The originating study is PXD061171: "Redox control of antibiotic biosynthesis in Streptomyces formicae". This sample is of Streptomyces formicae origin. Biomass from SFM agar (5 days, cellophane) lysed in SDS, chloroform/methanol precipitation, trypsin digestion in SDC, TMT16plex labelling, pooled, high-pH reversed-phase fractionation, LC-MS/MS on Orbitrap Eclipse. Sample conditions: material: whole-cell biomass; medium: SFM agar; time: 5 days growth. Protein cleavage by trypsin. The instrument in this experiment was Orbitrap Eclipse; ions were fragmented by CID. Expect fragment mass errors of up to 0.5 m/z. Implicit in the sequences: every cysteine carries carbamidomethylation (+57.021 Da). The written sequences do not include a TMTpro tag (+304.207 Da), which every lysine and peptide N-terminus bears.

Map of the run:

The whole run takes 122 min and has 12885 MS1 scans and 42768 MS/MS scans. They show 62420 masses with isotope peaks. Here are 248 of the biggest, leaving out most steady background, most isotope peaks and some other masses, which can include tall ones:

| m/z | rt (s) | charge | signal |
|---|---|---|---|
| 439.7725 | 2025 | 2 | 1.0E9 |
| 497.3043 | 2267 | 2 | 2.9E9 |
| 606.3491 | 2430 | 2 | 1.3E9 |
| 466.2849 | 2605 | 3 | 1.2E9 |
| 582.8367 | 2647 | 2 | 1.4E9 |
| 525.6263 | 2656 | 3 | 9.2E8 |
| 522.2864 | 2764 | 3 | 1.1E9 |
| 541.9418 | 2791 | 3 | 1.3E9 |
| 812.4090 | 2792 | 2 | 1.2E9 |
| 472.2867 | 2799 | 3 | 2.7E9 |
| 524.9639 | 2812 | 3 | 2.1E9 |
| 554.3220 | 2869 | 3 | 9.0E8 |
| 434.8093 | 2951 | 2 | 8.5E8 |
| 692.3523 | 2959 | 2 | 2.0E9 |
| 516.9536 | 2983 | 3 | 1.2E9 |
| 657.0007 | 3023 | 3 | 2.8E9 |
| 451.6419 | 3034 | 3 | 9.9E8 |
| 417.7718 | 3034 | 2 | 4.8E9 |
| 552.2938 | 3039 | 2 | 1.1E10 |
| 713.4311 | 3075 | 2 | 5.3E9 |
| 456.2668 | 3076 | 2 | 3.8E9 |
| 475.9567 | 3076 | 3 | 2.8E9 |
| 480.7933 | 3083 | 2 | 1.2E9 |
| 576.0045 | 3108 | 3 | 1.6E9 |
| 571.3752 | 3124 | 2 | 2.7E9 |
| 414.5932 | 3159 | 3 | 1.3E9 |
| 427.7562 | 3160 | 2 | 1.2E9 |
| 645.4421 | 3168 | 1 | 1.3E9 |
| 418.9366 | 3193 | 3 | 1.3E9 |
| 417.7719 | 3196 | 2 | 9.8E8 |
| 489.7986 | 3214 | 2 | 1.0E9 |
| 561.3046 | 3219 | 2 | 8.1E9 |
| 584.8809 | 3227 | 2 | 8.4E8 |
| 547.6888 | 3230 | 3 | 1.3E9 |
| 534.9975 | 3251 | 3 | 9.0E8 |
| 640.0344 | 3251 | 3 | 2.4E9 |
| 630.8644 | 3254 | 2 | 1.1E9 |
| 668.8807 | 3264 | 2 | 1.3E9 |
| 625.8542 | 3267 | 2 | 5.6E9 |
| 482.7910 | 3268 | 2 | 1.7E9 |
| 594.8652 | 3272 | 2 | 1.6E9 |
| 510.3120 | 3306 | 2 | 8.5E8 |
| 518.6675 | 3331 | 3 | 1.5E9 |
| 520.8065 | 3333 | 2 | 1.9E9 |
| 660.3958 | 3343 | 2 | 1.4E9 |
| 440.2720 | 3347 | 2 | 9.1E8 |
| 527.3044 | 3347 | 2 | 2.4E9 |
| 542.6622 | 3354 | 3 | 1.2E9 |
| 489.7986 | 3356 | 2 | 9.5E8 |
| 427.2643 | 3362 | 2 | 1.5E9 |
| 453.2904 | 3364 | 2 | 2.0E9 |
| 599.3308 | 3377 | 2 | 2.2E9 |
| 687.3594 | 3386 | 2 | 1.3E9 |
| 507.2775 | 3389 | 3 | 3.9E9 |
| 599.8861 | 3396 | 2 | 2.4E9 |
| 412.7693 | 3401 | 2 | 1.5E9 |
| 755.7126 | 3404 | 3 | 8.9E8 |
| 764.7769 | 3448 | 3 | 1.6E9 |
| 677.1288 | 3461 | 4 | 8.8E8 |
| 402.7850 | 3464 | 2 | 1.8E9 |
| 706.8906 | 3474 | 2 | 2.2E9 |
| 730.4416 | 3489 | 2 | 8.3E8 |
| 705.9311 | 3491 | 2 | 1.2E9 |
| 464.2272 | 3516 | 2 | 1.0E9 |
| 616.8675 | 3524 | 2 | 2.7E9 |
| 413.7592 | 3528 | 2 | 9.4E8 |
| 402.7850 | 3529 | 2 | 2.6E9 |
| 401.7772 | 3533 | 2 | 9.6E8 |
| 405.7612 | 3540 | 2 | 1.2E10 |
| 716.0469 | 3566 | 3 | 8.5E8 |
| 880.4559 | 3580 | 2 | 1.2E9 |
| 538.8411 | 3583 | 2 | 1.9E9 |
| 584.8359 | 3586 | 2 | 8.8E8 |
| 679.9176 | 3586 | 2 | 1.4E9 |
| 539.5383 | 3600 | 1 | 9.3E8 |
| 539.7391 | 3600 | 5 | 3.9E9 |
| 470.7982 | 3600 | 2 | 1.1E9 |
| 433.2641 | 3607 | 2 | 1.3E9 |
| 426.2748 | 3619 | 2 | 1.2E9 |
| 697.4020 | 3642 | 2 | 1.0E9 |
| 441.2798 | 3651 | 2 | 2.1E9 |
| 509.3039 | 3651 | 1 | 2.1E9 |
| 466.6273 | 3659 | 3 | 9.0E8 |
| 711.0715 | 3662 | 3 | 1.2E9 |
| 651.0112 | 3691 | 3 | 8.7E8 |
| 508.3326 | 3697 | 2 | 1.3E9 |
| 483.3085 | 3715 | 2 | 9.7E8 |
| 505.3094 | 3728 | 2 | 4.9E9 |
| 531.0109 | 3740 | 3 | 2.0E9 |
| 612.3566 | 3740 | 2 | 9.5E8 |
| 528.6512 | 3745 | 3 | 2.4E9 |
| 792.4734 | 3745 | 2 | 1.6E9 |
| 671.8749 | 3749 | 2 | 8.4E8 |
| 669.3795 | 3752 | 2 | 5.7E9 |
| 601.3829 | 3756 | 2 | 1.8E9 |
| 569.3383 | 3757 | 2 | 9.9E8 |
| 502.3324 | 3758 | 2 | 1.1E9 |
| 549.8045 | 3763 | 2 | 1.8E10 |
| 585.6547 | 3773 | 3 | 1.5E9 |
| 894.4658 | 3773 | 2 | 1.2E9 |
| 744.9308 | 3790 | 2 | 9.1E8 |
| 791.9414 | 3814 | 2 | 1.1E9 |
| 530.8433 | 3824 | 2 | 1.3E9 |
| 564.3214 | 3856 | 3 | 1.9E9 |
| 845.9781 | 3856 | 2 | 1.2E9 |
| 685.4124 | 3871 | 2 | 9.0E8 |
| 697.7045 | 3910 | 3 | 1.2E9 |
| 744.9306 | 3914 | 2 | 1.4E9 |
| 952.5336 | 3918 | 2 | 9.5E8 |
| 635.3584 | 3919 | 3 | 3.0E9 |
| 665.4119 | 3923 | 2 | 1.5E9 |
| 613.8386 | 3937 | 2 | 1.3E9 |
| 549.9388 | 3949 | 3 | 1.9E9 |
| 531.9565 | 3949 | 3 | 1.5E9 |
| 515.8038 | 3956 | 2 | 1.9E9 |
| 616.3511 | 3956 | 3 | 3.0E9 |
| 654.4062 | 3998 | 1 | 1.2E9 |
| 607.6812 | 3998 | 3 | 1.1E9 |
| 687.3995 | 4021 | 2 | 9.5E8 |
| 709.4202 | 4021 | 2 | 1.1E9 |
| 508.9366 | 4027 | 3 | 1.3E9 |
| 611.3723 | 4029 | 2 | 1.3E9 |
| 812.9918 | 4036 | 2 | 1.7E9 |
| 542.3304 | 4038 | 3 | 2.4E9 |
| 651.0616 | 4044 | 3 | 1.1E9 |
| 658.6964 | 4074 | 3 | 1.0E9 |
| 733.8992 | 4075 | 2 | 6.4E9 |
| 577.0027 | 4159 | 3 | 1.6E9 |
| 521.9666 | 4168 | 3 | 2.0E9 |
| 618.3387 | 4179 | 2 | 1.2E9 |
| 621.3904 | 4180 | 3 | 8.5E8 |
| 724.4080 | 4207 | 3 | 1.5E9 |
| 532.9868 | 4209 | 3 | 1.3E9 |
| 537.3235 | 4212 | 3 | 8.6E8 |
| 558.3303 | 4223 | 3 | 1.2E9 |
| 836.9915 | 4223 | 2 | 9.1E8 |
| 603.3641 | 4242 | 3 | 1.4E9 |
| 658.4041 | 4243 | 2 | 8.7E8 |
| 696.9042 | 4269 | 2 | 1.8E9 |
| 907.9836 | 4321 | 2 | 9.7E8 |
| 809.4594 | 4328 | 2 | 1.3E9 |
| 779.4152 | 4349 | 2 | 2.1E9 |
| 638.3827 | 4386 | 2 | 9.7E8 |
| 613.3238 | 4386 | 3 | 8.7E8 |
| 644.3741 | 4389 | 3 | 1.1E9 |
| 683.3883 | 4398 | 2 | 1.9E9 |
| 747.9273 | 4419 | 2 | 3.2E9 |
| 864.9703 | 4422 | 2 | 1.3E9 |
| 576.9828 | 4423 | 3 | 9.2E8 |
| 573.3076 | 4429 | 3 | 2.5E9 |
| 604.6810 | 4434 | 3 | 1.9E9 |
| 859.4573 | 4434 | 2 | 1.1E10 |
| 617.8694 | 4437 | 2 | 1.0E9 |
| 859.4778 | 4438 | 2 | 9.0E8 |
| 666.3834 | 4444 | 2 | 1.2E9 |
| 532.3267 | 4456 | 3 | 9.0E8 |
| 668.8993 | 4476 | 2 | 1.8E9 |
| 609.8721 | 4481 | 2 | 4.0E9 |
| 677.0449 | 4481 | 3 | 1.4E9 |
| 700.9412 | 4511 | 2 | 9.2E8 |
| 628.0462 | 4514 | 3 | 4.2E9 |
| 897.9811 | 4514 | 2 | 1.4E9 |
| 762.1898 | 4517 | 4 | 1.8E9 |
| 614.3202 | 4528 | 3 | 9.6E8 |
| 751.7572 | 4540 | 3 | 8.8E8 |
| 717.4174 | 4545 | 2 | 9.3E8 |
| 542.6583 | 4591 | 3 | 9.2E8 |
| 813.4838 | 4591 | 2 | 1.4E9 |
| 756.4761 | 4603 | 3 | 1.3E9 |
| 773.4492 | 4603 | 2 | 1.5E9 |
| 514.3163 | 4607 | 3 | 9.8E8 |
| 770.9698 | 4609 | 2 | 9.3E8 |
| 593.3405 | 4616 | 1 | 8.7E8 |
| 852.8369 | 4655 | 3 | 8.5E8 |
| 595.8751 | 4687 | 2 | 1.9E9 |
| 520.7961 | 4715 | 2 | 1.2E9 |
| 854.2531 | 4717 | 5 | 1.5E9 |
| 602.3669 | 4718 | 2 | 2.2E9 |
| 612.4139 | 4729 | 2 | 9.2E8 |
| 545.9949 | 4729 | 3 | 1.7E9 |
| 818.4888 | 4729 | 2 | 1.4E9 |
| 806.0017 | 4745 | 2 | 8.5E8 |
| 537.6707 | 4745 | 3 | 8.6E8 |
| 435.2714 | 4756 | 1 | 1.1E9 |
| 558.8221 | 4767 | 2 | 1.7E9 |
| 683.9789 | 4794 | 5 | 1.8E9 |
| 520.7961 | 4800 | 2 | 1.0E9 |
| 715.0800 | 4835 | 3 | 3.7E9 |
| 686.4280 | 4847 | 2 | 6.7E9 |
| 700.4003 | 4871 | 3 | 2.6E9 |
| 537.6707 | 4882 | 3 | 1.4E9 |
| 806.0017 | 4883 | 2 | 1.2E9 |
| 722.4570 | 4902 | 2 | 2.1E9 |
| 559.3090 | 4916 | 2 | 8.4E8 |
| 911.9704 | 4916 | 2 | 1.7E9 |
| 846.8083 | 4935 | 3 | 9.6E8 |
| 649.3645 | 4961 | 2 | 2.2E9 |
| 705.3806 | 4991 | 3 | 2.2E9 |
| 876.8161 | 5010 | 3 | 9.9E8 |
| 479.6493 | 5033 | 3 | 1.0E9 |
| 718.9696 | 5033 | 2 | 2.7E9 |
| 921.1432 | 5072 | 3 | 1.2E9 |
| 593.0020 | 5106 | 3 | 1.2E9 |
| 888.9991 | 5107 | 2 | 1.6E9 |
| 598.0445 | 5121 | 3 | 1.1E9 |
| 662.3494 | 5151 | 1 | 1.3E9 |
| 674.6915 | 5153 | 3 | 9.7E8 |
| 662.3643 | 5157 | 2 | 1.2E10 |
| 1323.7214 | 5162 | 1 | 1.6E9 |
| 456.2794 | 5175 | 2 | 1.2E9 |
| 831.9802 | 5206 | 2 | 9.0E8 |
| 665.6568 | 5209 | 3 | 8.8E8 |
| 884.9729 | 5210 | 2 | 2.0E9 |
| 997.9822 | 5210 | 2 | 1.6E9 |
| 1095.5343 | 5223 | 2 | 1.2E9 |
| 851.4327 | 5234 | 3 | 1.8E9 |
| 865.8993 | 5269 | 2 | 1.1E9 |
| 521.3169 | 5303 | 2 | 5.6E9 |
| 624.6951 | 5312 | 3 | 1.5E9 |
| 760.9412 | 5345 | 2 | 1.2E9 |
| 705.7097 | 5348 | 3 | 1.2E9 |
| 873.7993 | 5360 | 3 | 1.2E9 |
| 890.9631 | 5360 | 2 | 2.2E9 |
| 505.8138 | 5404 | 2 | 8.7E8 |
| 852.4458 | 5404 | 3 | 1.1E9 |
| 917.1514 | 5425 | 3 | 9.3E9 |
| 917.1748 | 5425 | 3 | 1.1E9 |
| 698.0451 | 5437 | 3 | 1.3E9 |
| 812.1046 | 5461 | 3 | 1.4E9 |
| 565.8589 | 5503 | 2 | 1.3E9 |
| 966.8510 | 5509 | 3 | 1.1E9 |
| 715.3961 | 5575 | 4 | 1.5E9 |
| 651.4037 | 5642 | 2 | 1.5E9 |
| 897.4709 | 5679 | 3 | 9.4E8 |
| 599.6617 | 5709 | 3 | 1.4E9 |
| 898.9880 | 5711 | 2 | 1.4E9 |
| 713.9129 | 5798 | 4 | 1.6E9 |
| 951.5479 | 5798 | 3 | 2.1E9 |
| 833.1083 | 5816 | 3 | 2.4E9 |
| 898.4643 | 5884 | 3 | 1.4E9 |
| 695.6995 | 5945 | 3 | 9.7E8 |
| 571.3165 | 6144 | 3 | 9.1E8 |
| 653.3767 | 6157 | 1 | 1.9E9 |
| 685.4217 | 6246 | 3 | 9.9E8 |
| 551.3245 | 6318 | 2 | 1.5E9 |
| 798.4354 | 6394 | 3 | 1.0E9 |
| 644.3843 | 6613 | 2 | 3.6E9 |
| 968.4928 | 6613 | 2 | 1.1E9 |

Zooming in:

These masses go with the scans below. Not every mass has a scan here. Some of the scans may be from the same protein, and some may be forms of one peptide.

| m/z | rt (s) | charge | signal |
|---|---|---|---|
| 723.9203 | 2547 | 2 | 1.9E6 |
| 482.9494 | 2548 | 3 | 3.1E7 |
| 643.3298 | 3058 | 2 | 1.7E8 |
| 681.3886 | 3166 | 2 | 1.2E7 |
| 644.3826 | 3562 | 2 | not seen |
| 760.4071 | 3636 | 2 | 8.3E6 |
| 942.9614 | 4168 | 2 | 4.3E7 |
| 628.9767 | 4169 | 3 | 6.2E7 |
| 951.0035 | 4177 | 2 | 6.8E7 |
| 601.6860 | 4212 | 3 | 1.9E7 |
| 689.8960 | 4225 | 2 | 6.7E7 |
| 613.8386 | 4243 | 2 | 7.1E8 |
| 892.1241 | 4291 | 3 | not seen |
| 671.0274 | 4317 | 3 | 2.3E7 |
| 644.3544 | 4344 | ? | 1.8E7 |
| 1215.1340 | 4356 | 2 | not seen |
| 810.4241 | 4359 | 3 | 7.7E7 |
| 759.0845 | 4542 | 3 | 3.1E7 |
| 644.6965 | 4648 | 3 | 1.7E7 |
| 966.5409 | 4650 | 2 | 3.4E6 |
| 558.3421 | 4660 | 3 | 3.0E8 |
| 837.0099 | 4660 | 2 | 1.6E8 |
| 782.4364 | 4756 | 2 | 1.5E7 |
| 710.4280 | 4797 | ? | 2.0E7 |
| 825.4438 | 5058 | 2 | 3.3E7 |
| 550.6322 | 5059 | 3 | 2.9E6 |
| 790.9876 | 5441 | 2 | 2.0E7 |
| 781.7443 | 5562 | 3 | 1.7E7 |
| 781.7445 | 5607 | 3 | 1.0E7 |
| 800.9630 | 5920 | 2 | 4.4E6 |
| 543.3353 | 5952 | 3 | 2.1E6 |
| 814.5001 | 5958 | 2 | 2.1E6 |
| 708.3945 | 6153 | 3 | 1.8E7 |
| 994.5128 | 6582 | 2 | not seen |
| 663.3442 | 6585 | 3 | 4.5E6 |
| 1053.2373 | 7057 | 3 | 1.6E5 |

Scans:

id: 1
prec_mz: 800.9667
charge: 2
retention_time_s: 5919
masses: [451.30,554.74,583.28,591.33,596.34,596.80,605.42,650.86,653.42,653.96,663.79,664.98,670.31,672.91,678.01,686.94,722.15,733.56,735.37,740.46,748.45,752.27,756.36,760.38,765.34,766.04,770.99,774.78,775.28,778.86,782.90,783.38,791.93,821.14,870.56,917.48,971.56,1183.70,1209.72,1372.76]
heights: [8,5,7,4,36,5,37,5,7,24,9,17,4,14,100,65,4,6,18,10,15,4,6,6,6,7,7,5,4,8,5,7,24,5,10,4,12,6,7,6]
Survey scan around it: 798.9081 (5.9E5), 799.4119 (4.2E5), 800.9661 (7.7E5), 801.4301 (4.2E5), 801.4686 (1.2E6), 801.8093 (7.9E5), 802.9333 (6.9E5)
Hits:
1) LPELLTHTYPL [very strong, 98%]
Source protein: Putative Zinc-containing dehydrogenase (KY5_6962, A0A291QJI8)
Explained peaks:
  678.01 b9-18^2
  686.94 b9^2
  605.42 b8^2
  596.34 b8-18^2
  791.93 parent-18^2
  735.37 b10^2
  971.56 b6
  740.46 b4-17
  870.56 b5
  1209.72 b8
  1183.70 y10
  1372.76 b9

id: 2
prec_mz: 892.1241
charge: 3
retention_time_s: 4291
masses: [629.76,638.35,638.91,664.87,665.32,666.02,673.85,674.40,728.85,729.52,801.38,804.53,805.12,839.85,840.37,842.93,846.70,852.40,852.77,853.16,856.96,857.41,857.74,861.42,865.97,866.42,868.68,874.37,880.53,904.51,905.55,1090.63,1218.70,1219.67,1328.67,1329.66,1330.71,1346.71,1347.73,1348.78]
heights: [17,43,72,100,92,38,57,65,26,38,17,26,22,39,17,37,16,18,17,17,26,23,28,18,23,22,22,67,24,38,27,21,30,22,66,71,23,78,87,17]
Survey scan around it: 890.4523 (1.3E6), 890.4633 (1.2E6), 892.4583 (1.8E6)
Hits:
1) VLDSGQWQGAPYEQDKGST [weak, 60%]
Source protein: Lipoprotein (KY5_0159c, A0A291Q0Z9), if the peptide is right
Explained peaks:
  664.87 y9^2
  1346.71 b10
  1328.67 y9
  673.85 b10^2
  638.35 b9^2
  904.51 b6
  1218.70 b8
  905.55 b6 13C
  728.85 y11^2
  868.68 b13^2
  1219.67 b8 13C
  1090.63 b7

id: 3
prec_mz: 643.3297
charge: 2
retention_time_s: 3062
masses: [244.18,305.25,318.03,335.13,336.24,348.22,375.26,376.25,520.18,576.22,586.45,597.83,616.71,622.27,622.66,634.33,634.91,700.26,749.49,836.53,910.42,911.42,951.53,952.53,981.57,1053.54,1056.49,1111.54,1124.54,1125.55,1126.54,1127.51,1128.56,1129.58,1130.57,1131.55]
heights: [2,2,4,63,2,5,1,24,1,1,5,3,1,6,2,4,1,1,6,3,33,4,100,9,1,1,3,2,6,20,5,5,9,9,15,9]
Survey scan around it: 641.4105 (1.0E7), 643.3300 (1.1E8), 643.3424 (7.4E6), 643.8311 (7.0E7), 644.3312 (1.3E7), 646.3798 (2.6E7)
Hits:
1) APLYSDCR [very strong, 99%]
Source protein: Lipoprotein (KY5_0159c, A0A291Q0Z9)
Explained peaks:
  951.53 b6
  335.13 y2
  910.42 y7
  376.25 b1
  952.53 b6 13C
  749.49 b4
  348.22 a1
  586.45 b3
  634.33 parent-18^2
  318.03 y2-17
  911.42 y7 13C
  836.53 b5
  1111.54 b7

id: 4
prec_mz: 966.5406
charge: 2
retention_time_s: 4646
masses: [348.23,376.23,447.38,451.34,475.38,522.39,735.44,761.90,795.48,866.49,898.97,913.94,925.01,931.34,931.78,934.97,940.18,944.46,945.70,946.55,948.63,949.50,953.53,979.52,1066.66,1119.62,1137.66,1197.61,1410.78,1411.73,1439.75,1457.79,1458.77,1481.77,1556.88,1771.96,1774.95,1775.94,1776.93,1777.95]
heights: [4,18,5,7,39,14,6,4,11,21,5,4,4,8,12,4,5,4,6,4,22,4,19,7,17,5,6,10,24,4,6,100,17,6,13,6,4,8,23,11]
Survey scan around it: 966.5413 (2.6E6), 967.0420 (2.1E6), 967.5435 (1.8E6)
Hits:
1) AVPYMLSAGTDAK [very strong, 99%]
Source protein: Acetylornithine deacetylase/Succinyl-diaminopimelate desuccinylase-related deacylase (KY5_1509c, A0A291Q4V6)
Explained peaks:
  1457.79 y11
  475.38 b2
  1410.78 b11
  866.49 b5 or y6
  953.53 y7
  376.23 b1
  1458.77 y11 13C
  1066.66 y8 or b7
  522.39 y2
  1556.88 y12
  795.48 y5
  1197.61 y9
  979.52 b6
  451.34 y1
  1481.77 b12
  1137.66 b8
  735.44 b4
  1439.75 y11-18
  1119.62 b8-18
  447.38 a2
  1411.73 b11 13C
  348.23 a1

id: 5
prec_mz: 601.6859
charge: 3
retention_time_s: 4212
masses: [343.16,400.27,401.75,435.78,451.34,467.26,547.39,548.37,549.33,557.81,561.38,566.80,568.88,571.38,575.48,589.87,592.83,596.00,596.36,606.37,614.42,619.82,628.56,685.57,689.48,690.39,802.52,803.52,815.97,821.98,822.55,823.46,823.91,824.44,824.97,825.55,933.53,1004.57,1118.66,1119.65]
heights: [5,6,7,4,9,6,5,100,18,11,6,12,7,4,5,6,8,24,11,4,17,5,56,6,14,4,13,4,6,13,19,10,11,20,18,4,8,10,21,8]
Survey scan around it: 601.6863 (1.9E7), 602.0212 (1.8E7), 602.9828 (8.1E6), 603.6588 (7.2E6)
Hits:
1) AALELMANHPK [very strong, 99%]
Source protein: O-methyltransferase (KY5_2405, A0A291Q7E9)
Explained peaks:
  548.37 y2
  628.56 b9^2
  596.00 parent-18^3
  1118.66 b8
  549.33 y2 13C
  689.48 b4
  802.52 b5
  557.81 y7^2
  1004.57 b7
  451.34 y1
  1119.65 b8 13C
  933.53 b6
  401.75 b5^2
  400.27 y4^2
  685.57 y3
  467.26 b6^2
  343.16 y3^2
  690.39 b4 13C
  803.52 b5 13C
  435.78 y5^2

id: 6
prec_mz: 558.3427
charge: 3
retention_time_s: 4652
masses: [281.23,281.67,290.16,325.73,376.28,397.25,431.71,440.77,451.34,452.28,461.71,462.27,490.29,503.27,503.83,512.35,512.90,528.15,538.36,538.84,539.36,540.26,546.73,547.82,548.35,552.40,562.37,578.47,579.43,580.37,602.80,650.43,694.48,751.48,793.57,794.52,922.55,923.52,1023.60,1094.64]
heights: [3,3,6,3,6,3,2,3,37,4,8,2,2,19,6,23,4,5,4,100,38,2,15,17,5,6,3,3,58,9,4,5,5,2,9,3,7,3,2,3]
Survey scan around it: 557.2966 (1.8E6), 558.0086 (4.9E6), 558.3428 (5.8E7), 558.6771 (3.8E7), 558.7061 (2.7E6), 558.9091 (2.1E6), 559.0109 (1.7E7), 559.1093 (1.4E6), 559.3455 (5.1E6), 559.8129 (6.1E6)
Hits:
1) LYLVETAQK [very strong, 99%]
Source protein: Acetylornithine deacetylase/Succinyl-diaminopimelate desuccinylase-related deacylase (KY5_1509c, A0A291Q4V6)
Explained peaks:
  538.84 b7-18^2
  579.43 y2
  451.34 y1
  512.35 b6^2
  503.27 b6-18^2
  547.82 b7^2
  546.73 y7^2
  793.57 b4
  580.37 y2 13C
  461.71 b5^2
  922.55 b5
  290.16 y2^2
  376.28 y4^2
  650.43 y3
  694.48 b3
  452.28 y1 13C
  1094.64 b7
  562.37 y2-17
  397.25 b4^2
  440.77 y5^2
  325.73 y3^2
  923.52 b5 13C
  794.52 b4 13C
  1023.60 b6
  490.29 y6^2
  751.48 y4

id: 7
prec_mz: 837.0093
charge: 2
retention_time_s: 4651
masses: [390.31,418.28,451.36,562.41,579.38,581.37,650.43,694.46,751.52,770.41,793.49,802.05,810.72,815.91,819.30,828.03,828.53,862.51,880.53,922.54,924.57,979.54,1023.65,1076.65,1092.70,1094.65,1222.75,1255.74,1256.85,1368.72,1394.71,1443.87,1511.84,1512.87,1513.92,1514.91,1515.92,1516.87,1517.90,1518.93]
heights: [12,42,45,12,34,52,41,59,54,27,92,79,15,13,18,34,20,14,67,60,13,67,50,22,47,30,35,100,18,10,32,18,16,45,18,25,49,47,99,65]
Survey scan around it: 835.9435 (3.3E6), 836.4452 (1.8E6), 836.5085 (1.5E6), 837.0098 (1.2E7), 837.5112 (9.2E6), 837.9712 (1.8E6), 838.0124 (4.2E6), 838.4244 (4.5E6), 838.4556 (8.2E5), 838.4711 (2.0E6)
Same neutral mass as scan 6, at another charge and at about the same time. The peaks in common include that scan's b4, b5, b6, b7, y1, y2, y3 and y4.
Hits:
1) LYLVETAQK [very strong, 99%]
Source protein: Acetylornithine deacetylase/Succinyl-diaminopimelate desuccinylase-related deacylase (KY5_1509c, A0A291Q4V6)
Explained peaks:
  1255.74 y8
  793.49 b4
  979.54 y6
  880.53 y5
  922.54 b5
  694.46 b3
  751.52 y4
  581.37 b2
  1023.65 b6
  1092.70 y7
  451.36 y1
  418.28 b1
  650.43 y3
  1222.75 b8
  579.38 y2
  828.03 parent-18^2
  1094.65 b7
  1076.65 b7-18
  1256.85 y8 13C
  862.51 y5-18
  562.41 y2-17
  390.31 a1

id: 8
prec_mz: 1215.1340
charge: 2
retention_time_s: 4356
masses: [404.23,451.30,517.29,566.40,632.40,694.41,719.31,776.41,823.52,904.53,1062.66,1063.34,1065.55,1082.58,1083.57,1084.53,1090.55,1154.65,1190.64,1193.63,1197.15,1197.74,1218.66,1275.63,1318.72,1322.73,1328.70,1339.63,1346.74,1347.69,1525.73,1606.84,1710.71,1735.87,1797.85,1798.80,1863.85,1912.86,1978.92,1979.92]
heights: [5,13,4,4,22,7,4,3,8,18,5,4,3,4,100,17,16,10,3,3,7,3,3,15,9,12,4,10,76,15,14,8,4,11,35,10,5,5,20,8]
Hits:
1) VLDSGQWQGAPYEQDK [very strong, 99%]
Source protein: Lipoprotein (KY5_0159c, A0A291Q0Z9)
Explained peaks:
  1083.57 y6
  1346.74 b10
  1797.85 y13
  632.40 b3
  1978.92 b15
  904.53 b6
  1084.53 y6 13C
  1090.55 b7
  1275.63 b9
  1347.69 b10 13C
  1525.73 y10
  451.30 y1
  1322.73 y9-17
  1735.87 b13
  1154.65 y7
  1339.63 y9
  1798.80 y13 13C
  1318.72 a10
  823.52 y4
  1979.92 b15 13C
  1606.84 b12
  694.41 y3
  1062.66 a7
  1912.86 y14
  404.23 b1
  1863.85 b14
  1328.70 b10-18
  1710.71 y12
  719.31 b4
  566.40 y2
  517.29 b2
  1193.63 y8-18
  1190.64 a8
  776.41 b5
  1065.55 y6-18
  1218.66 b8

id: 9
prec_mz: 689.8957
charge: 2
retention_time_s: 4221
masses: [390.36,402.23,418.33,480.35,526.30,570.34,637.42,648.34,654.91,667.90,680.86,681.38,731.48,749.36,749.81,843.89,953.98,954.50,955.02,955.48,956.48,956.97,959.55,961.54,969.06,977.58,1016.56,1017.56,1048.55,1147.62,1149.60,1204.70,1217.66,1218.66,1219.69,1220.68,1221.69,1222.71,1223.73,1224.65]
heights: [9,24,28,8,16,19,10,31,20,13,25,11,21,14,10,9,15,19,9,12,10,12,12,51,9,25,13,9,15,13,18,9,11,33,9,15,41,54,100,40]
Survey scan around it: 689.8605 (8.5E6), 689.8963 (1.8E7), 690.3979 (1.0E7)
Hits:
1) ITELSEAVGR [very strong, 99%]
Source protein: Acetylornithine deacetylase/Succinyl-diaminopimelate desuccinylase-related deacylase (KY5_1509c, A0A291Q4V6)
Explained peaks:
  961.54 y9
  648.34 b3
  418.33 b1
  680.86 parent-18^2
  977.58 b6
  402.23 y4
  731.48 y7
  1048.55 b7
  1147.62 b8
  959.55 b6-18
  1204.70 b9
  390.36 a1

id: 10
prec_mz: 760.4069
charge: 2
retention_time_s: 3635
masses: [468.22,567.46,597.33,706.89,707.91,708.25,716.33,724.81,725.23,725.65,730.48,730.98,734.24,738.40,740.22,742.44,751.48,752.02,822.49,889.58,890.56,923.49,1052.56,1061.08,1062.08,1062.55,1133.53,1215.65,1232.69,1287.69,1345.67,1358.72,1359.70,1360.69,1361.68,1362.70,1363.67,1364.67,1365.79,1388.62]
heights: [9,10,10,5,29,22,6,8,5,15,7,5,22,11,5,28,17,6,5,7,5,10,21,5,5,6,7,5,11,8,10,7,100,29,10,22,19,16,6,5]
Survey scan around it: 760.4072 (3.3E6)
Hits:
1) YETSYNAVIR [very strong, 99%]
Source protein: Lipoprotein (KY5_0159c, A0A291Q0Z9)
Explained peaks:
  1052.56 y9
  751.48 parent-18^2
  1232.69 b8
  1345.67 b9
  923.49 y8
  597.33 b2
  468.22 b1
  1133.53 b7
  1062.55 b6
  1215.65 b8-17
  822.49 y7

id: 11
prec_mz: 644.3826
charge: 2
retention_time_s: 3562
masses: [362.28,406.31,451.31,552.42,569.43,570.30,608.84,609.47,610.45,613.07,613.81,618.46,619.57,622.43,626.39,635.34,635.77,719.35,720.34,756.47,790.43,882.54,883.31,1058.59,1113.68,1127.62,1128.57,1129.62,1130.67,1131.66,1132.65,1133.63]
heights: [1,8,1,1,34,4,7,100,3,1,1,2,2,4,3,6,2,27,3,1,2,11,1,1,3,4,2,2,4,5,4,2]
Hits:
1) TPTDAPILR [strong, 95%]
Source protein: Methyltransferase (KY5_2284c, A0A291Q6S1)
Explained peaks:
  569.43 y5
  719.35 b4
  882.54 y8
  406.31 b1
  635.34 parent-18^2
  570.30 y5 13C
  1113.68 b8
  720.34 b4 13C
  790.43 b5

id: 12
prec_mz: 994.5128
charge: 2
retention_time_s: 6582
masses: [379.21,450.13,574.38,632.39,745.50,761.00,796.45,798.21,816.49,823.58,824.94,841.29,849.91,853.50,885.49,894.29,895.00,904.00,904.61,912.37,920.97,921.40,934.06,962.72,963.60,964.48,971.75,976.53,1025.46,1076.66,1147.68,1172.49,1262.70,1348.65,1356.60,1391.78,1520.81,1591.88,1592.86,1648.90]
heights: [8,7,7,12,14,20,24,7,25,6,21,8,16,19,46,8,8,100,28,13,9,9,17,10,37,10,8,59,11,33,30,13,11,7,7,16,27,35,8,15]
Hits:
1) DIVLAFLADEEAGGTY [very strong, 99%]
Source protein: Acetylornithine deacetylase/Succinyl-diaminopimelate desuccinylase-related deacylase (KY5_1509c, A0A291Q4V6)
Explained peaks:
  963.60 b6
  1591.88 b12
  1076.66 b7
  1147.68 b8
  1520.81 b11
  816.49 b5
  1391.78 b10
  1648.90 b13
  745.50 b4
  1172.49 y11
  912.37 y9
  632.39 b3
  1025.46 y10
  1262.70 b9
  964.48 b6 13C
  1592.86 b12 13C
  379.21 y4-18
  894.29 y9-18
  841.29 y8
  1356.60 y13
  450.13 y5-18

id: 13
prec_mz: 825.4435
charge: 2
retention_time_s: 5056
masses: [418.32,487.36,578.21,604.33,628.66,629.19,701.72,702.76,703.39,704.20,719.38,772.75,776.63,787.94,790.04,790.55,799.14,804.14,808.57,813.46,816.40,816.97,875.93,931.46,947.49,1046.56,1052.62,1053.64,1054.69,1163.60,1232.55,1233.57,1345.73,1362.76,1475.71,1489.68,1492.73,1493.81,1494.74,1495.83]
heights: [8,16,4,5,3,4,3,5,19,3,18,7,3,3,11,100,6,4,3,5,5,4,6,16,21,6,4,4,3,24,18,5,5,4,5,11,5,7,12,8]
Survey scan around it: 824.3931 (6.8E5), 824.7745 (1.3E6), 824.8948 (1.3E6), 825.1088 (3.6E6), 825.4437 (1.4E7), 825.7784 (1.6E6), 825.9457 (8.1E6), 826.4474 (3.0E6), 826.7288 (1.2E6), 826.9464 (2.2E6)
Hits:
1) LWDLDTDQAIR [very strong, 99%]
Source protein: High-affnity carbon uptake protein Hat/HatR (KY5_4304c, A0A291QCH2)
Explained peaks:
  1163.60 b7
  947.49 b5
  703.39 y6
  1232.55 y10
  719.38 b3
  487.36 y4
  931.46 y8
  418.32 b1
  1046.56 y9
  1233.57 y10 13C
  816.40 parent-18^2
  1475.71 b10
  1345.73 b9-17
  604.33 b2
  1362.76 b9
  704.20 y6 13C

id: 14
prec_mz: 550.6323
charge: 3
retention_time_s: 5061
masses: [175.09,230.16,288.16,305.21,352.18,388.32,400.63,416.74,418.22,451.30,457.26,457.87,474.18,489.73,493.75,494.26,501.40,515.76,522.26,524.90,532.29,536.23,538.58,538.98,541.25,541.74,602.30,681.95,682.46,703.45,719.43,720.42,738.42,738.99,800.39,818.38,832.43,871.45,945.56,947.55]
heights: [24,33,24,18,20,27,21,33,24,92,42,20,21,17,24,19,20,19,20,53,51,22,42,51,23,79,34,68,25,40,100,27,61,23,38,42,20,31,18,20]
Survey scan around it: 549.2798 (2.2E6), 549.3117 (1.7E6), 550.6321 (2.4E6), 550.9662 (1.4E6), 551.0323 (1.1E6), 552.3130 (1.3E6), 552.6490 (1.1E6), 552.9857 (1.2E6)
The same neutral mass as scan 13, at another charge and at about the same time. Recurring here: scan 13's b1, b3, b5 and y6.
Hits:
1) LWDLDTDQAIR [very strong, 99%]
Source protein: High-affnity carbon uptake protein Hat/HatR (KY5_4304c, A0A291QCH2)
Explained peaks:
  719.43 b3
  681.95 b9^2
  738.42 b10^2
  524.90 b6^2
  818.38 y7
  703.45 y6
  602.30 y5
  720.42 b3 13C
  288.16 y2
  418.22 b1
  175.09 y1
  474.18 b5^2
  352.18 y6^2
  832.43 b4
  947.55 b5

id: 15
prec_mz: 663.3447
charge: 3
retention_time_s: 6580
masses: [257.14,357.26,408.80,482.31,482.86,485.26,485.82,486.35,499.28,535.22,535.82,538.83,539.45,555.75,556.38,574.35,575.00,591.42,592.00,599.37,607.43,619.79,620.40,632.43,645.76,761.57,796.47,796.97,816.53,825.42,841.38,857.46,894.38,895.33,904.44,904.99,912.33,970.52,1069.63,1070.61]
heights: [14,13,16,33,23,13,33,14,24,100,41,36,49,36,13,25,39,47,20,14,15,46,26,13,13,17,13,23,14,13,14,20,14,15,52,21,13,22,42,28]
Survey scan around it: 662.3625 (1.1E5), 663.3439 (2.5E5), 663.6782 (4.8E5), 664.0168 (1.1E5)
Same neutral mass as scan 12, at another charge and at about the same time. The peaks in common include scan 12's b3, b5, y8 and y9.
Hits:
1) DIVLAFLADEEAGGTY [strong, 90%]
Source protein: Acetylornithine deacetylase/Succinyl-diaminopimelate desuccinylase-related deacylase (KY5_1509c, A0A291Q4V6)
Explained peaks:
  904.44 b15^2
  574.35 b8^2
  816.53 b5
  841.38 y8
  796.47 b12^2
  912.33 y9
  825.42 b13^2
  632.43 b3

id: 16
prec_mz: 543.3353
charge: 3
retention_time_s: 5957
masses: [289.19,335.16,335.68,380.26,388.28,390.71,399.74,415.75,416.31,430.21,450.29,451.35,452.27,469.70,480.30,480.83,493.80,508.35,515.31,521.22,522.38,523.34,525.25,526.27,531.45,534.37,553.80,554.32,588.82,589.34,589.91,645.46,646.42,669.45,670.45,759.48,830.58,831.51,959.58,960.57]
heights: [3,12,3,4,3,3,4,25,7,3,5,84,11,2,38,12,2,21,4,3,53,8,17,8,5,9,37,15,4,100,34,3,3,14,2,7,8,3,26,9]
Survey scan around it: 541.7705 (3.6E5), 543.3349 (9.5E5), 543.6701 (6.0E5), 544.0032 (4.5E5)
Hits:
1) LLDLAEFAK [very strong, 99%]
Source protein: Uncharacterized protein (KY5_4213, A0A291QBZ8)
Explained peaks:
  589.34 b8^2
  451.35 y1
  522.38 y2
  480.30 b6^2
  553.80 b7^2
  959.58 b6
  415.75 b5^2
  669.45 y3
  335.16 y3^2
  452.27 y1 13C
  960.57 b6 13C
  523.34 y2 13C
  830.58 b5
  759.48 b4
  531.45 b2
  399.74 y4^2
  380.26 b4^2
  646.42 b3
  390.71 y4-18^2
  831.51 b5 13C
  670.45 y3 13C

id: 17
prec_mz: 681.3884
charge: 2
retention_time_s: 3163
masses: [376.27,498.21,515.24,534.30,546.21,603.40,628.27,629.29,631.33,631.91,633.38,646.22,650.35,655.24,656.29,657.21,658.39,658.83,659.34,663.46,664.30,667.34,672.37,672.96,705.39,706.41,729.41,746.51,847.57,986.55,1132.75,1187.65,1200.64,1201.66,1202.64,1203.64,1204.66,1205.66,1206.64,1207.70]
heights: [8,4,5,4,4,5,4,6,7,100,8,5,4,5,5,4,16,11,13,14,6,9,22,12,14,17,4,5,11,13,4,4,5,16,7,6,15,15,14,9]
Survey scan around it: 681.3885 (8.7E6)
Hits:
1) ASAVLTPGGER [very strong, 99%]
Source protein: Zinc finger CGNR domain-containing protein (KY5_5814c, A0A291QGV3)
Explained peaks:
  672.37 parent-18^2
  986.55 y10
  847.57 b6
  376.27 b1
  633.38 b4
  515.24 y5
  746.51 b5
  498.21 y5-17
  1187.65 b10
  534.30 b3
  729.41 y7

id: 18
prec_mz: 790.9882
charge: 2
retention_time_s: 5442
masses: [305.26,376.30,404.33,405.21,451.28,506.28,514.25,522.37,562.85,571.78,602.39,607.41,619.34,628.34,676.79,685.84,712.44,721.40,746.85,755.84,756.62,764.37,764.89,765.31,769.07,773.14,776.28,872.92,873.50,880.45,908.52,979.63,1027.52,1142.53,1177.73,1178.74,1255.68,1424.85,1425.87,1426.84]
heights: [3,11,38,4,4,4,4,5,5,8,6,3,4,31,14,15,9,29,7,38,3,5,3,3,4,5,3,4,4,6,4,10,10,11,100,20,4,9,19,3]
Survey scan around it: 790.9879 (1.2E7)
Hits: unassigned

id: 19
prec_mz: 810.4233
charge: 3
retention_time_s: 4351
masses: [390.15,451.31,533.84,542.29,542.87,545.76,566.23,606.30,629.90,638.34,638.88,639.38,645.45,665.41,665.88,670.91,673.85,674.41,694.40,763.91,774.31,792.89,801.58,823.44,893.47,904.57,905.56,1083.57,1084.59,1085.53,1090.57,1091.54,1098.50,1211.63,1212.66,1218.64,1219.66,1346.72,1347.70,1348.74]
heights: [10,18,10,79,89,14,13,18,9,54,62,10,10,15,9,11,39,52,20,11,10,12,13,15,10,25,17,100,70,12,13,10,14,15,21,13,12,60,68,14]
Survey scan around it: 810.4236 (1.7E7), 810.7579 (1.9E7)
The same neutral mass as scan 8, in a different charge state and at about the same time. Shared peaks include that scan's b7, b8, b10, y1, y2, y3, y4 and y6.
Hits:
1) VLDSGQWQGAPYEQDK [very strong, 99%]
Source protein: Lipoprotein (KY5_0159c, A0A291Q0Z9)
Explained peaks:
  1083.57 y6
  542.29 y6^2
  1084.59 y6 13C
  1346.72 b10
  638.34 b9^2
  673.85 b10^2
  904.57 b6
  694.40 y3
  606.30 y8^2
  451.31 y1
  905.56 b6 13C
  1211.63 y8
  823.44 y4
  545.76 b7^2
  566.23 y2
  1090.57 b7
  1218.64 b8
  1219.66 b8 13C
  1091.54 b7 13C

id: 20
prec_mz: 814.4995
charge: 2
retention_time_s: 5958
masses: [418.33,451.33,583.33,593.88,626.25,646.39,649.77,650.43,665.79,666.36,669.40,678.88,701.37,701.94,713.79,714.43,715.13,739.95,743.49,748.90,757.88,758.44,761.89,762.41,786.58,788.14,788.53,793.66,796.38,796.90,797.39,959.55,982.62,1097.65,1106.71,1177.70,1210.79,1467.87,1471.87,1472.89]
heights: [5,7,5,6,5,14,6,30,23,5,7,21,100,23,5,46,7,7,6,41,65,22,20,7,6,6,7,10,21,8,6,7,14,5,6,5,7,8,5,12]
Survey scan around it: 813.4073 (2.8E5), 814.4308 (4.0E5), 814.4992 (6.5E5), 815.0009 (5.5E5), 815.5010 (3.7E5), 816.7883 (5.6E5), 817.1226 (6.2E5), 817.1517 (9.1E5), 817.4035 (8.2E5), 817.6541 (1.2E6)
Same neutral mass as scan 16, in a different charge state and at about the same time. The peaks in common include scan 16's b3, b6, y1 and y3.
Hits:
1) LLDLAEFAK [strong, 90%]
Source protein: Uncharacterized protein (KY5_4213, A0A291QBZ8)
Explained peaks:
  982.62 y6
  646.39 b3
  451.33 y1
  1210.79 y8
  669.40 y3
  959.55 b6
  1106.71 b7
  418.33 b1
  1177.70 b8
  1097.65 y7

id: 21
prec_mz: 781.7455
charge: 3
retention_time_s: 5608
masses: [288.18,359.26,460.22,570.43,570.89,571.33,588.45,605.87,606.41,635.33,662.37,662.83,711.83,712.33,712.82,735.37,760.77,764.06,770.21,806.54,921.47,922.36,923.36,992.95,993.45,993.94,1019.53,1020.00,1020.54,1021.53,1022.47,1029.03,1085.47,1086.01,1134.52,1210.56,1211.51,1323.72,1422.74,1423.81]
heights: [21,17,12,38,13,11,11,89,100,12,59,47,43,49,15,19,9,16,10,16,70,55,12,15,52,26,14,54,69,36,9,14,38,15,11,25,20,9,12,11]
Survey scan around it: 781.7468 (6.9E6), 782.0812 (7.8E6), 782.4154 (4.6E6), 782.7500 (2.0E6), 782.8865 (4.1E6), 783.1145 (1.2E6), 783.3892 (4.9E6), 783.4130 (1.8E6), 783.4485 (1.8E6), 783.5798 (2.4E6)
Hits:
1) ALETTFDGALVDAM[Oxidation]QTALR [very strong, 99%]
Source protein: Acetylornithine deacetylase/Succinyl-diaminopimelate desuccinylase-related deacylase (KY5_1509c, A0A291Q4V6)
Explained peaks:
  605.87 b9^2
  921.47 y8
  1020.54 y9
  662.37 b10^2
  993.45 b16^2
  712.33 b11^2
  570.43 b8^2 or y5-18
  1085.47 b18^2
  1021.53 y9 13C
  1210.56 b9
  288.18 y2
  1211.51 b9 13C
  735.37 y6
  359.26 y3
  806.54 y7
  1019.53 b17-18^2
  1422.74 b11
  460.22 y4
  588.45 y5
  1423.81 b11 13C
  1323.72 b10

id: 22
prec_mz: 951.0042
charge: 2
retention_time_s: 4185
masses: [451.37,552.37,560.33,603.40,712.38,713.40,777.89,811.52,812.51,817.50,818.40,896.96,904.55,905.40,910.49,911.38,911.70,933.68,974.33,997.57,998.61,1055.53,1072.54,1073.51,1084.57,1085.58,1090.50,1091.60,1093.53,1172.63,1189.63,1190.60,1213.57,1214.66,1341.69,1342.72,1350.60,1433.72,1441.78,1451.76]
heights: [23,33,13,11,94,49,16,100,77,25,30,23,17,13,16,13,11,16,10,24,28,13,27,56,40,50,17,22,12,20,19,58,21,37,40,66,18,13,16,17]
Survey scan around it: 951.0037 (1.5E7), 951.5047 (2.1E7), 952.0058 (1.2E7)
Hits: unassigned

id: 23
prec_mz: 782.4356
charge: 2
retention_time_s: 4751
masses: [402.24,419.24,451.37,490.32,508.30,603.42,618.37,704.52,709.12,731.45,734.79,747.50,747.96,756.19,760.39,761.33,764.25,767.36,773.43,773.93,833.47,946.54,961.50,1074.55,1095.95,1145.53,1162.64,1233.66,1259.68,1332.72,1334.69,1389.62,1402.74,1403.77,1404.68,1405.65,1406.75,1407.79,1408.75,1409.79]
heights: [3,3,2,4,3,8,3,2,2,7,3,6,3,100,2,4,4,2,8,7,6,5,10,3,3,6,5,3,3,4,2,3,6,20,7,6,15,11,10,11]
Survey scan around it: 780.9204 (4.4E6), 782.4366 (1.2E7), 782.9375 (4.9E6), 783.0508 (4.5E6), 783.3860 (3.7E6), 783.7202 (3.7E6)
Relative to scan 9, this peptide measures about 185.08 Da heavier. The peaks in common include that scan's y4, y7 and y9. Shifted by that mass: that scan's b1 to 603.42 (b3 here), b3 to 833.47 (b5 here), b6 to 1162.64 (b8 here), b7 to 1233.66 (b9 here), b8 to 1332.72 (b10 here).
Hits:
1) NAITELSEAVGR [very strong, 99%]
Source protein: Acetylornithine deacetylase/Succinyl-diaminopimelate desuccinylase-related deacylase (KY5_1509c, A0A291Q4V6)
Explained peaks:
  961.50 y9
  603.42 b3
  773.43 parent-18^2
  731.45 y7
  833.47 b5
  946.54 b6
  1162.64 b8
  1332.72 b10
  490.32 b2
  1074.55 y10
  402.24 y4
  618.37 y6
  419.24 b1
  1233.66 b9
  1389.62 b11
  704.52 b4

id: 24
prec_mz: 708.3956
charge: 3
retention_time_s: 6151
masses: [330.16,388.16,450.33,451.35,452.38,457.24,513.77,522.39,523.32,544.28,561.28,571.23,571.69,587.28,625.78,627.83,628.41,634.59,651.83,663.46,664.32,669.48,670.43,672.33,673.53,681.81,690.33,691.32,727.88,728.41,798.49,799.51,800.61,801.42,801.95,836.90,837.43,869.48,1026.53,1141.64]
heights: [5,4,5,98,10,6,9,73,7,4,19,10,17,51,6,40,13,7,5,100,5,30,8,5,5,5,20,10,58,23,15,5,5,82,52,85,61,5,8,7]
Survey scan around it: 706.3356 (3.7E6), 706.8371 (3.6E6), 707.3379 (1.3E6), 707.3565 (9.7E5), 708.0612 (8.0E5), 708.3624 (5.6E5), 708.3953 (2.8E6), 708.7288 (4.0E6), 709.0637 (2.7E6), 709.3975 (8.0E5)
Against scan 20, the neutral mass is about 495.18 Da heavier. Recurring here: scan 20's y1 and y3. Moved by the same mass: that scan's b3 to 1141.64 (b7 here).
Hits:
1) NSMYLLDLAEFAK [very strong, 99%]
Source protein: Uncharacterized protein (KY5_4213, A0A291QBZ8)
Explained peaks:
  663.46 b9^2
  451.35 y1
  836.90 b12^2
  801.42 b11^2
  522.39 y2
  727.88 b10^2
  627.83 b8^2
  669.48 y3
  571.69 b7^2
  798.49 y4
  452.38 y1 13C
  513.77 b6^2
  670.43 y3 13C
  1026.53 b6
  523.32 y2 13C
  1141.64 b7
  457.24 b5^2
  799.51 y4 13C
  869.48 y5

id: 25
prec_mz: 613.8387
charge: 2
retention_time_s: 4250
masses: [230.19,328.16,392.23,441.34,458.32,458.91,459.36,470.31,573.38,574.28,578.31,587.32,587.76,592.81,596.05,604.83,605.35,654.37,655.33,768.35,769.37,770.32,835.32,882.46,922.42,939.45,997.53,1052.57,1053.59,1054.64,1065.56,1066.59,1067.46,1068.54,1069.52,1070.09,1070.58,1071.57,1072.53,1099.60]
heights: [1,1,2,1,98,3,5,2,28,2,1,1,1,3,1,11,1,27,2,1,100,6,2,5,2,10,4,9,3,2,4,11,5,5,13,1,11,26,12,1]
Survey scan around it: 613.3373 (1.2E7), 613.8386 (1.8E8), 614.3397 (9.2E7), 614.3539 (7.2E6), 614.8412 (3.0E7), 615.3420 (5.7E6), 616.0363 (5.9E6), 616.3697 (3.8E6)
Hits:
1) SFDDLGIR [very strong, 99%]
Source protein: Acetylornithine deacetylase/Succinyl-diaminopimelate desuccinylase-related deacylase (KY5_1509c, A0A291Q4V6)
Explained peaks:
  769.37 b4
  458.32 y4
  573.38 y5
  654.37 b3
  604.83 parent-18^2
  939.45 b6
  1052.57 b7
  770.32 b4 13C
  882.46 b5
  1053.59 b7 13C
  574.28 y5 13C
  392.23 b1
  655.33 b3 13C

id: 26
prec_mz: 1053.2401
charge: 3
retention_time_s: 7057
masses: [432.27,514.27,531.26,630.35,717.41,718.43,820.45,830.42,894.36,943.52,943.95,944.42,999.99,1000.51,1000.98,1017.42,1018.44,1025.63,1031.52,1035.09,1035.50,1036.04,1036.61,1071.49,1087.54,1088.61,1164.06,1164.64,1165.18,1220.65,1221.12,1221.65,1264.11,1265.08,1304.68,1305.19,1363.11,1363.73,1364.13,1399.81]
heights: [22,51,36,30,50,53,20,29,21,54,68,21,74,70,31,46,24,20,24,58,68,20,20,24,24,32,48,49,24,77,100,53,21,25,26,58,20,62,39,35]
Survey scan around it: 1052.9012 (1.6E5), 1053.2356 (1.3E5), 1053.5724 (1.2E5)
Hits:
1) WQ[Deamidated]LSPTSPVEDALGVIAADAISVVAGER isolated at M+1 [strong, 90%]
Source protein: Zinc finger CGNR domain-containing protein (KY5_5814c, A0A291QGV3)
Explained peaks:
  1221.12 b21^2
  999.99 b16^2
  1035.50 b17^2
  943.95 b15^2
  1363.73 b24^2
  717.41 y7
  1164.06 b20^2
  531.26 y5
  630.35 y6
  830.42 y8
  1304.68 b23-18^2
  1071.49 b18^2
  1087.54 y11
  432.27 y4
  894.36 b14^2
  1264.11 b22^2
  820.45 b4

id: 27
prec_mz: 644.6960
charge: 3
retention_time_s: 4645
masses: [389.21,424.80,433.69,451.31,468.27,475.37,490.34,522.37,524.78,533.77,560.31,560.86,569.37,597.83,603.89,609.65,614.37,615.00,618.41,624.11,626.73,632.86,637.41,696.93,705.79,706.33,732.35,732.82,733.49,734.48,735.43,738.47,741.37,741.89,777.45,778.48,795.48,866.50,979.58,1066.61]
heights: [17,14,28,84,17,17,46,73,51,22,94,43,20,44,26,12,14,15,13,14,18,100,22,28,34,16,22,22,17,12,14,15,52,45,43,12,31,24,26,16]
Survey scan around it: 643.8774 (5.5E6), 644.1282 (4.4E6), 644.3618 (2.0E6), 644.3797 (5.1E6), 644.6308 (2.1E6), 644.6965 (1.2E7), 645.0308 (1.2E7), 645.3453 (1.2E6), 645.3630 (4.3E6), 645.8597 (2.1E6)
The same neutral mass as scan 4, at another charge and at about the same time. Shared peaks include that scan's b2, b4, b6, y1, y2 and y5.
Hits:
1) AVPYMLSAGTDAK [very strong, 99%]
Source protein: Acetylornithine deacetylase/Succinyl-diaminopimelate desuccinylase-related deacylase (KY5_1509c, A0A291Q4V6)
Explained peaks:
  560.31 b8-18^2
  451.31 y1
  522.37 y2
  741.37 b12^2
  524.78 b7-18^2 or y8-18^2
  490.34 b6^2
  597.83 b9^2
  777.45 y5-18
  705.79 b11^2
  795.48 y5
  696.93 b11-18^2
  979.58 b6
  866.50 b5 or y6
  637.41 y3
  732.35 b12-18^2
  533.77 b7^2 or y8^2
  569.37 b8^2
  468.27 y7-18^2
  475.37 b2
  1066.61 y8 or b7
  738.47 y4
  735.43 b4

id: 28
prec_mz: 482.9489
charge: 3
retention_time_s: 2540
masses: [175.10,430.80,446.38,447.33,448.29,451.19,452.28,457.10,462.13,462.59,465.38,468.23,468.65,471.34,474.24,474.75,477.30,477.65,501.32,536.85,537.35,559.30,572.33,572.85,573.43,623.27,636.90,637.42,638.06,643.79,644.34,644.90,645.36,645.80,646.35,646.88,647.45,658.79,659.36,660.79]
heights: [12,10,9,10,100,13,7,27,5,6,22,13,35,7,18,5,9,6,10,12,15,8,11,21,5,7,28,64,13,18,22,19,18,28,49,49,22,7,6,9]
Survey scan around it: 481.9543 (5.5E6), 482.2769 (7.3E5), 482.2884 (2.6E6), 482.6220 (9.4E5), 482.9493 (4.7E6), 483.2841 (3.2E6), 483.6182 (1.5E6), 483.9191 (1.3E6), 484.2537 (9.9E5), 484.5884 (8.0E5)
Hits:
1) RGPTTALAAER [strong, 90%]
Source protein: Protein kinase domain-containing protein (KY5_4863, A0A291QDU4)
Explained peaks:
  636.90 b10^2
  465.38 y9^2
  536.85 b8^2
  175.10 y1
  572.33 b9^2
  501.32 b7^2 or b2-17
  477.30 parent-18^3
  446.38 y4
  559.30 y5

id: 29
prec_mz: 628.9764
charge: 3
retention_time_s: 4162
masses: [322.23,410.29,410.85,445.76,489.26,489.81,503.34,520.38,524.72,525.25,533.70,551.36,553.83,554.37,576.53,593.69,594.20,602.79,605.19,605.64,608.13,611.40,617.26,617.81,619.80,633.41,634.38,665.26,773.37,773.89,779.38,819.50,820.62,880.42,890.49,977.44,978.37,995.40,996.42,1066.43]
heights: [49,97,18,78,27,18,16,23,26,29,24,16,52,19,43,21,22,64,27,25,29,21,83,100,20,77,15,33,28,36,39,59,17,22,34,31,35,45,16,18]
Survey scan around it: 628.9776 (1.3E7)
Hits:
1) GTGLWADTNNNDFR [very strong, 99%]
Source protein: Lipoprotein (KY5_0159c, A0A291Q0Z9)
Explained peaks:
  633.41 b4
  819.50 b5
  553.83 b8^2
  322.23 y2
  995.40 y8
  779.38 y6
  890.49 b6
  665.26 y5
  773.37 b12-18^2
  489.26 y8-18^2
  524.72 y9-18^2
  533.70 y9^2
  520.38 b3
  880.42 y7
  1066.43 y9
  820.62 b5 13C
  503.34 b7^2
  996.42 y8 13C
  551.36 y4
  634.38 b4 13C

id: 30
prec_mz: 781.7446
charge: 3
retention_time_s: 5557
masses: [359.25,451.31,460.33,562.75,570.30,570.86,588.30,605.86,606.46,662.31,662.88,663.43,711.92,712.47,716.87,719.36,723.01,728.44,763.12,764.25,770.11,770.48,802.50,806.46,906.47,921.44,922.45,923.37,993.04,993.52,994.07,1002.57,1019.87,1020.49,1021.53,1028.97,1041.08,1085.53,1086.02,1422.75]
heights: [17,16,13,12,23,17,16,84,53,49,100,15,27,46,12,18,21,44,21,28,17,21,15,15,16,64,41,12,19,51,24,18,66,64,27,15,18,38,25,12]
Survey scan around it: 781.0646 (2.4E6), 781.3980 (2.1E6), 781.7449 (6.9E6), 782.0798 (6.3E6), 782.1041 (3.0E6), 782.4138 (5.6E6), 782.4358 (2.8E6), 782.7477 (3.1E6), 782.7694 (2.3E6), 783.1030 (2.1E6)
Same precursor as scan 21. Recurring here: scan 21's b16^2, b18^2, y3, y4, y5, y7, y8 and y9.
Hits:
1) ALETTFDGALVDAM[Oxidation]QTALR [strong, 90%]
Source protein: Acetylornithine deacetylase/Succinyl-diaminopimelate desuccinylase-related deacylase (KY5_1509c, A0A291Q4V6)
Explained peaks:
  605.86 b9^2
  1019.87 b17-18^2
  921.44 y8
  1020.49 y9
  662.31 b10^2
  922.45 y8 13C
  1085.53 b18^2
  1021.53 y9 13C
  711.92 b11^2
  570.30 y5-18 or b8^2
  993.04 b16^2
  719.36 b4
  359.25 y3
  588.30 y5
  806.46 y7
  802.50 b5-18
  1028.97 b17^2
  460.33 y4
  1422.75 b11

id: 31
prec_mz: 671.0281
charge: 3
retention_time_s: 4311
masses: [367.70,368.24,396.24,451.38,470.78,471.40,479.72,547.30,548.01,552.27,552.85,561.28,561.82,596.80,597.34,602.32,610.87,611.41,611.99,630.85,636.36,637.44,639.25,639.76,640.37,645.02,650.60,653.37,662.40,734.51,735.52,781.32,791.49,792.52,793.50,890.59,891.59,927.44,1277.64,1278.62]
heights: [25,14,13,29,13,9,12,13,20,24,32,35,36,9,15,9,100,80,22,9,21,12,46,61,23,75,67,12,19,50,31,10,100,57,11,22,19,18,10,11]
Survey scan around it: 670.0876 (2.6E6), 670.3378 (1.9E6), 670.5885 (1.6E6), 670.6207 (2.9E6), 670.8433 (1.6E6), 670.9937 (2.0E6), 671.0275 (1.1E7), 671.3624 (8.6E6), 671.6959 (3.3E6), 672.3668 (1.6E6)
Hits:
1) WHDNTYVGPWK [very strong, 99%]
Source protein: Lipoprotein (KY5_0159c, A0A291Q0Z9)
Explained peaks:
  791.49 y4
  610.87 b7^2
  639.76 b8^2
  792.52 y4 13C
  734.51 y3
  561.28 b6^2
  735.52 y3 13C
  451.38 y1
  367.70 y3^2
  552.27 b6-18^2
  890.59 y5
  470.78 b5-18^2
  396.24 y4^2
  479.72 b5^2
  781.32 b10^2
  1277.64 b8

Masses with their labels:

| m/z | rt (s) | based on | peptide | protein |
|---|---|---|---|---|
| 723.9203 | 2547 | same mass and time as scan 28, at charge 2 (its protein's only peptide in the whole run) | RGPTTALAAER | Protein kinase domain-containing protein (A0A291QDU4) (rests on one peptide) |
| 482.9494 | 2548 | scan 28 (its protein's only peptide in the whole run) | RGPTTALAAER | Protein kinase domain-containing protein (A0A291QDU4) (rests on one peptide) |
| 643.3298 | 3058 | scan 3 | APLYSDCR | Lipoprotein (A0A291Q0Z9) |
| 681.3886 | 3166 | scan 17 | ASAVLTPGGER | Zinc finger CGNR domain-containing protein (A0A291QGV3) |
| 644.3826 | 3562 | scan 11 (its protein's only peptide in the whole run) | TPTDAPILR | Methyltransferase (A0A291Q6S1) (rests on one peptide) |
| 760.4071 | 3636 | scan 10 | YETSYNAVIR | Lipoprotein (A0A291Q0Z9) |
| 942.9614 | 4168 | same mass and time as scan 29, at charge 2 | GTGLWADTNNNDFR | Lipoprotein (A0A291Q0Z9) |
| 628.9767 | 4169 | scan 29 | GTGLWADTNNNDFR | Lipoprotein (A0A291Q0Z9) |
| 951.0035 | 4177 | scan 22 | no label | - |
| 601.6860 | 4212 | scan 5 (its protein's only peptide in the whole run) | AALELMANHPK | O-methyltransferase (A0A291Q7E9) (rests on one peptide) |
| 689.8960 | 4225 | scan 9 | ITELSEAVGR | Acetylornithine deacetylase/Succinyl-diaminopimelate desuccinylase-related deacylase (A0A291Q4V6) |
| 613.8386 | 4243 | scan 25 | SFDDLGIR | Acetylornithine deacetylase/Succinyl-diaminopimelate desuccinylase-related deacylase (A0A291Q4V6) |
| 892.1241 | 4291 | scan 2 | VLDSGQWQGAPYEQDKGST (uncertain) | Lipoprotein (A0A291Q0Z9), if the peptide is right |
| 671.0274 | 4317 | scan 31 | WHDNTYVGPWK | Lipoprotein (A0A291Q0Z9) |
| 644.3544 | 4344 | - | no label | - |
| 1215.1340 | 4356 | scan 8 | VLDSGQWQGAPYEQDK | Lipoprotein (A0A291Q0Z9) |
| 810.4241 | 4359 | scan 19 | VLDSGQWQGAPYEQDK | Lipoprotein (A0A291Q0Z9) |
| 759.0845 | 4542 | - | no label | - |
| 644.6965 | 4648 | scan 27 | AVPYMLSAGTDAK | Acetylornithine deacetylase/Succinyl-diaminopimelate desuccinylase-related deacylase (A0A291Q4V6) |
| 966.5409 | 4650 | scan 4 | AVPYMLSAGTDAK | Acetylornithine deacetylase/Succinyl-diaminopimelate desuccinylase-related deacylase (A0A291Q4V6) |
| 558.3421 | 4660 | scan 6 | LYLVETAQK | Acetylornithine deacetylase/Succinyl-diaminopimelate desuccinylase-related deacylase (A0A291Q4V6) |
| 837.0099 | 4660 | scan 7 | LYLVETAQK | Acetylornithine deacetylase/Succinyl-diaminopimelate desuccinylase-related deacylase (A0A291Q4V6) |
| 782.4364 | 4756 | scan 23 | NAITELSEAVGR | Acetylornithine deacetylase/Succinyl-diaminopimelate desuccinylase-related deacylase (A0A291Q4V6) |
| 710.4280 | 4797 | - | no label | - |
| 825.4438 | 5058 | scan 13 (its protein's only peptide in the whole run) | LWDLDTDQAIR | High-affnity carbon uptake protein Hat/HatR (A0A291QCH2) (rests on one peptide) |
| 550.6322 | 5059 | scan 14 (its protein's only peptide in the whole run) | LWDLDTDQAIR | High-affnity carbon uptake protein Hat/HatR (A0A291QCH2) (rests on one peptide) |
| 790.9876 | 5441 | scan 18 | no label | - |
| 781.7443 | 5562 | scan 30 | ALETTFDGALVDAM[Oxidation]QTALR | Acetylornithine deacetylase/Succinyl-diaminopimelate desuccinylase-related deacylase (A0A291Q4V6) |
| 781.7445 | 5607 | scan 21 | ALETTFDGALVDAM[Oxidation]QTALR | Acetylornithine deacetylase/Succinyl-diaminopimelate desuccinylase-related deacylase (A0A291Q4V6) |
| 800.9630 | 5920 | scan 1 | LPELLTHTYPL | Putative Zinc-containing dehydrogenase (A0A291QJI8) |
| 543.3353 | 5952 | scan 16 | LLDLAEFAK | Uncharacterized protein (A0A291QBZ8) |
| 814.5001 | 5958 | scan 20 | LLDLAEFAK | Uncharacterized protein (A0A291QBZ8) |
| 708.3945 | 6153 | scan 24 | NSMYLLDLAEFAK | Uncharacterized protein (A0A291QBZ8) |
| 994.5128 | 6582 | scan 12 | DIVLAFLADEEAGGTY | Acetylornithine deacetylase/Succinyl-diaminopimelate desuccinylase-related deacylase (A0A291Q4V6) |
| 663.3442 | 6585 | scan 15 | DIVLAFLADEEAGGTY | Acetylornithine deacetylase/Succinyl-diaminopimelate desuccinylase-related deacylase (A0A291Q4V6) |
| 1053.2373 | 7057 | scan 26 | WQ[Deamidated]LSPTSPVEDALGVIAADAISVVAGER isolated at M+1 | Zinc finger CGNR domain-containing protein (A0A291QGV3) |

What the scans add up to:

- Scans 3, 8, 10, 19, 29 and 31: 5 peptides of Lipoprotein (KY5_0159c, A0A291Q0Z9). These scans cover residues 261-274, 290-299, 397-404, 465-475 and 484-499 of its 513 residues. Scan 2 may belong here too.
- Scans 4, 6, 7, 9, 12, 15, 21, 23, 25, 27 and 30: 7 peptides of Acetylornithine deacetylase/Succinyl-diaminopimelate desuccinylase-related deacylase (KY5_1509c, A0A291Q4V6). These scans cover residues 145-160, 196-204, 227-238, 350-368 and 376-396 of its 441 residues.
- Scans 16, 20 and 24: 2 peptides of Uncharacterized protein (KY5_4213, A0A291QBZ8). These scans cover residues 676-688 of its 720 residues.
- Scans 17 and 26: 2 peptides of Zinc finger CGNR domain-containing protein (KY5_5814c, A0A291QGV3). These scans cover residues 98-108 and 110-137 of its 191 residues.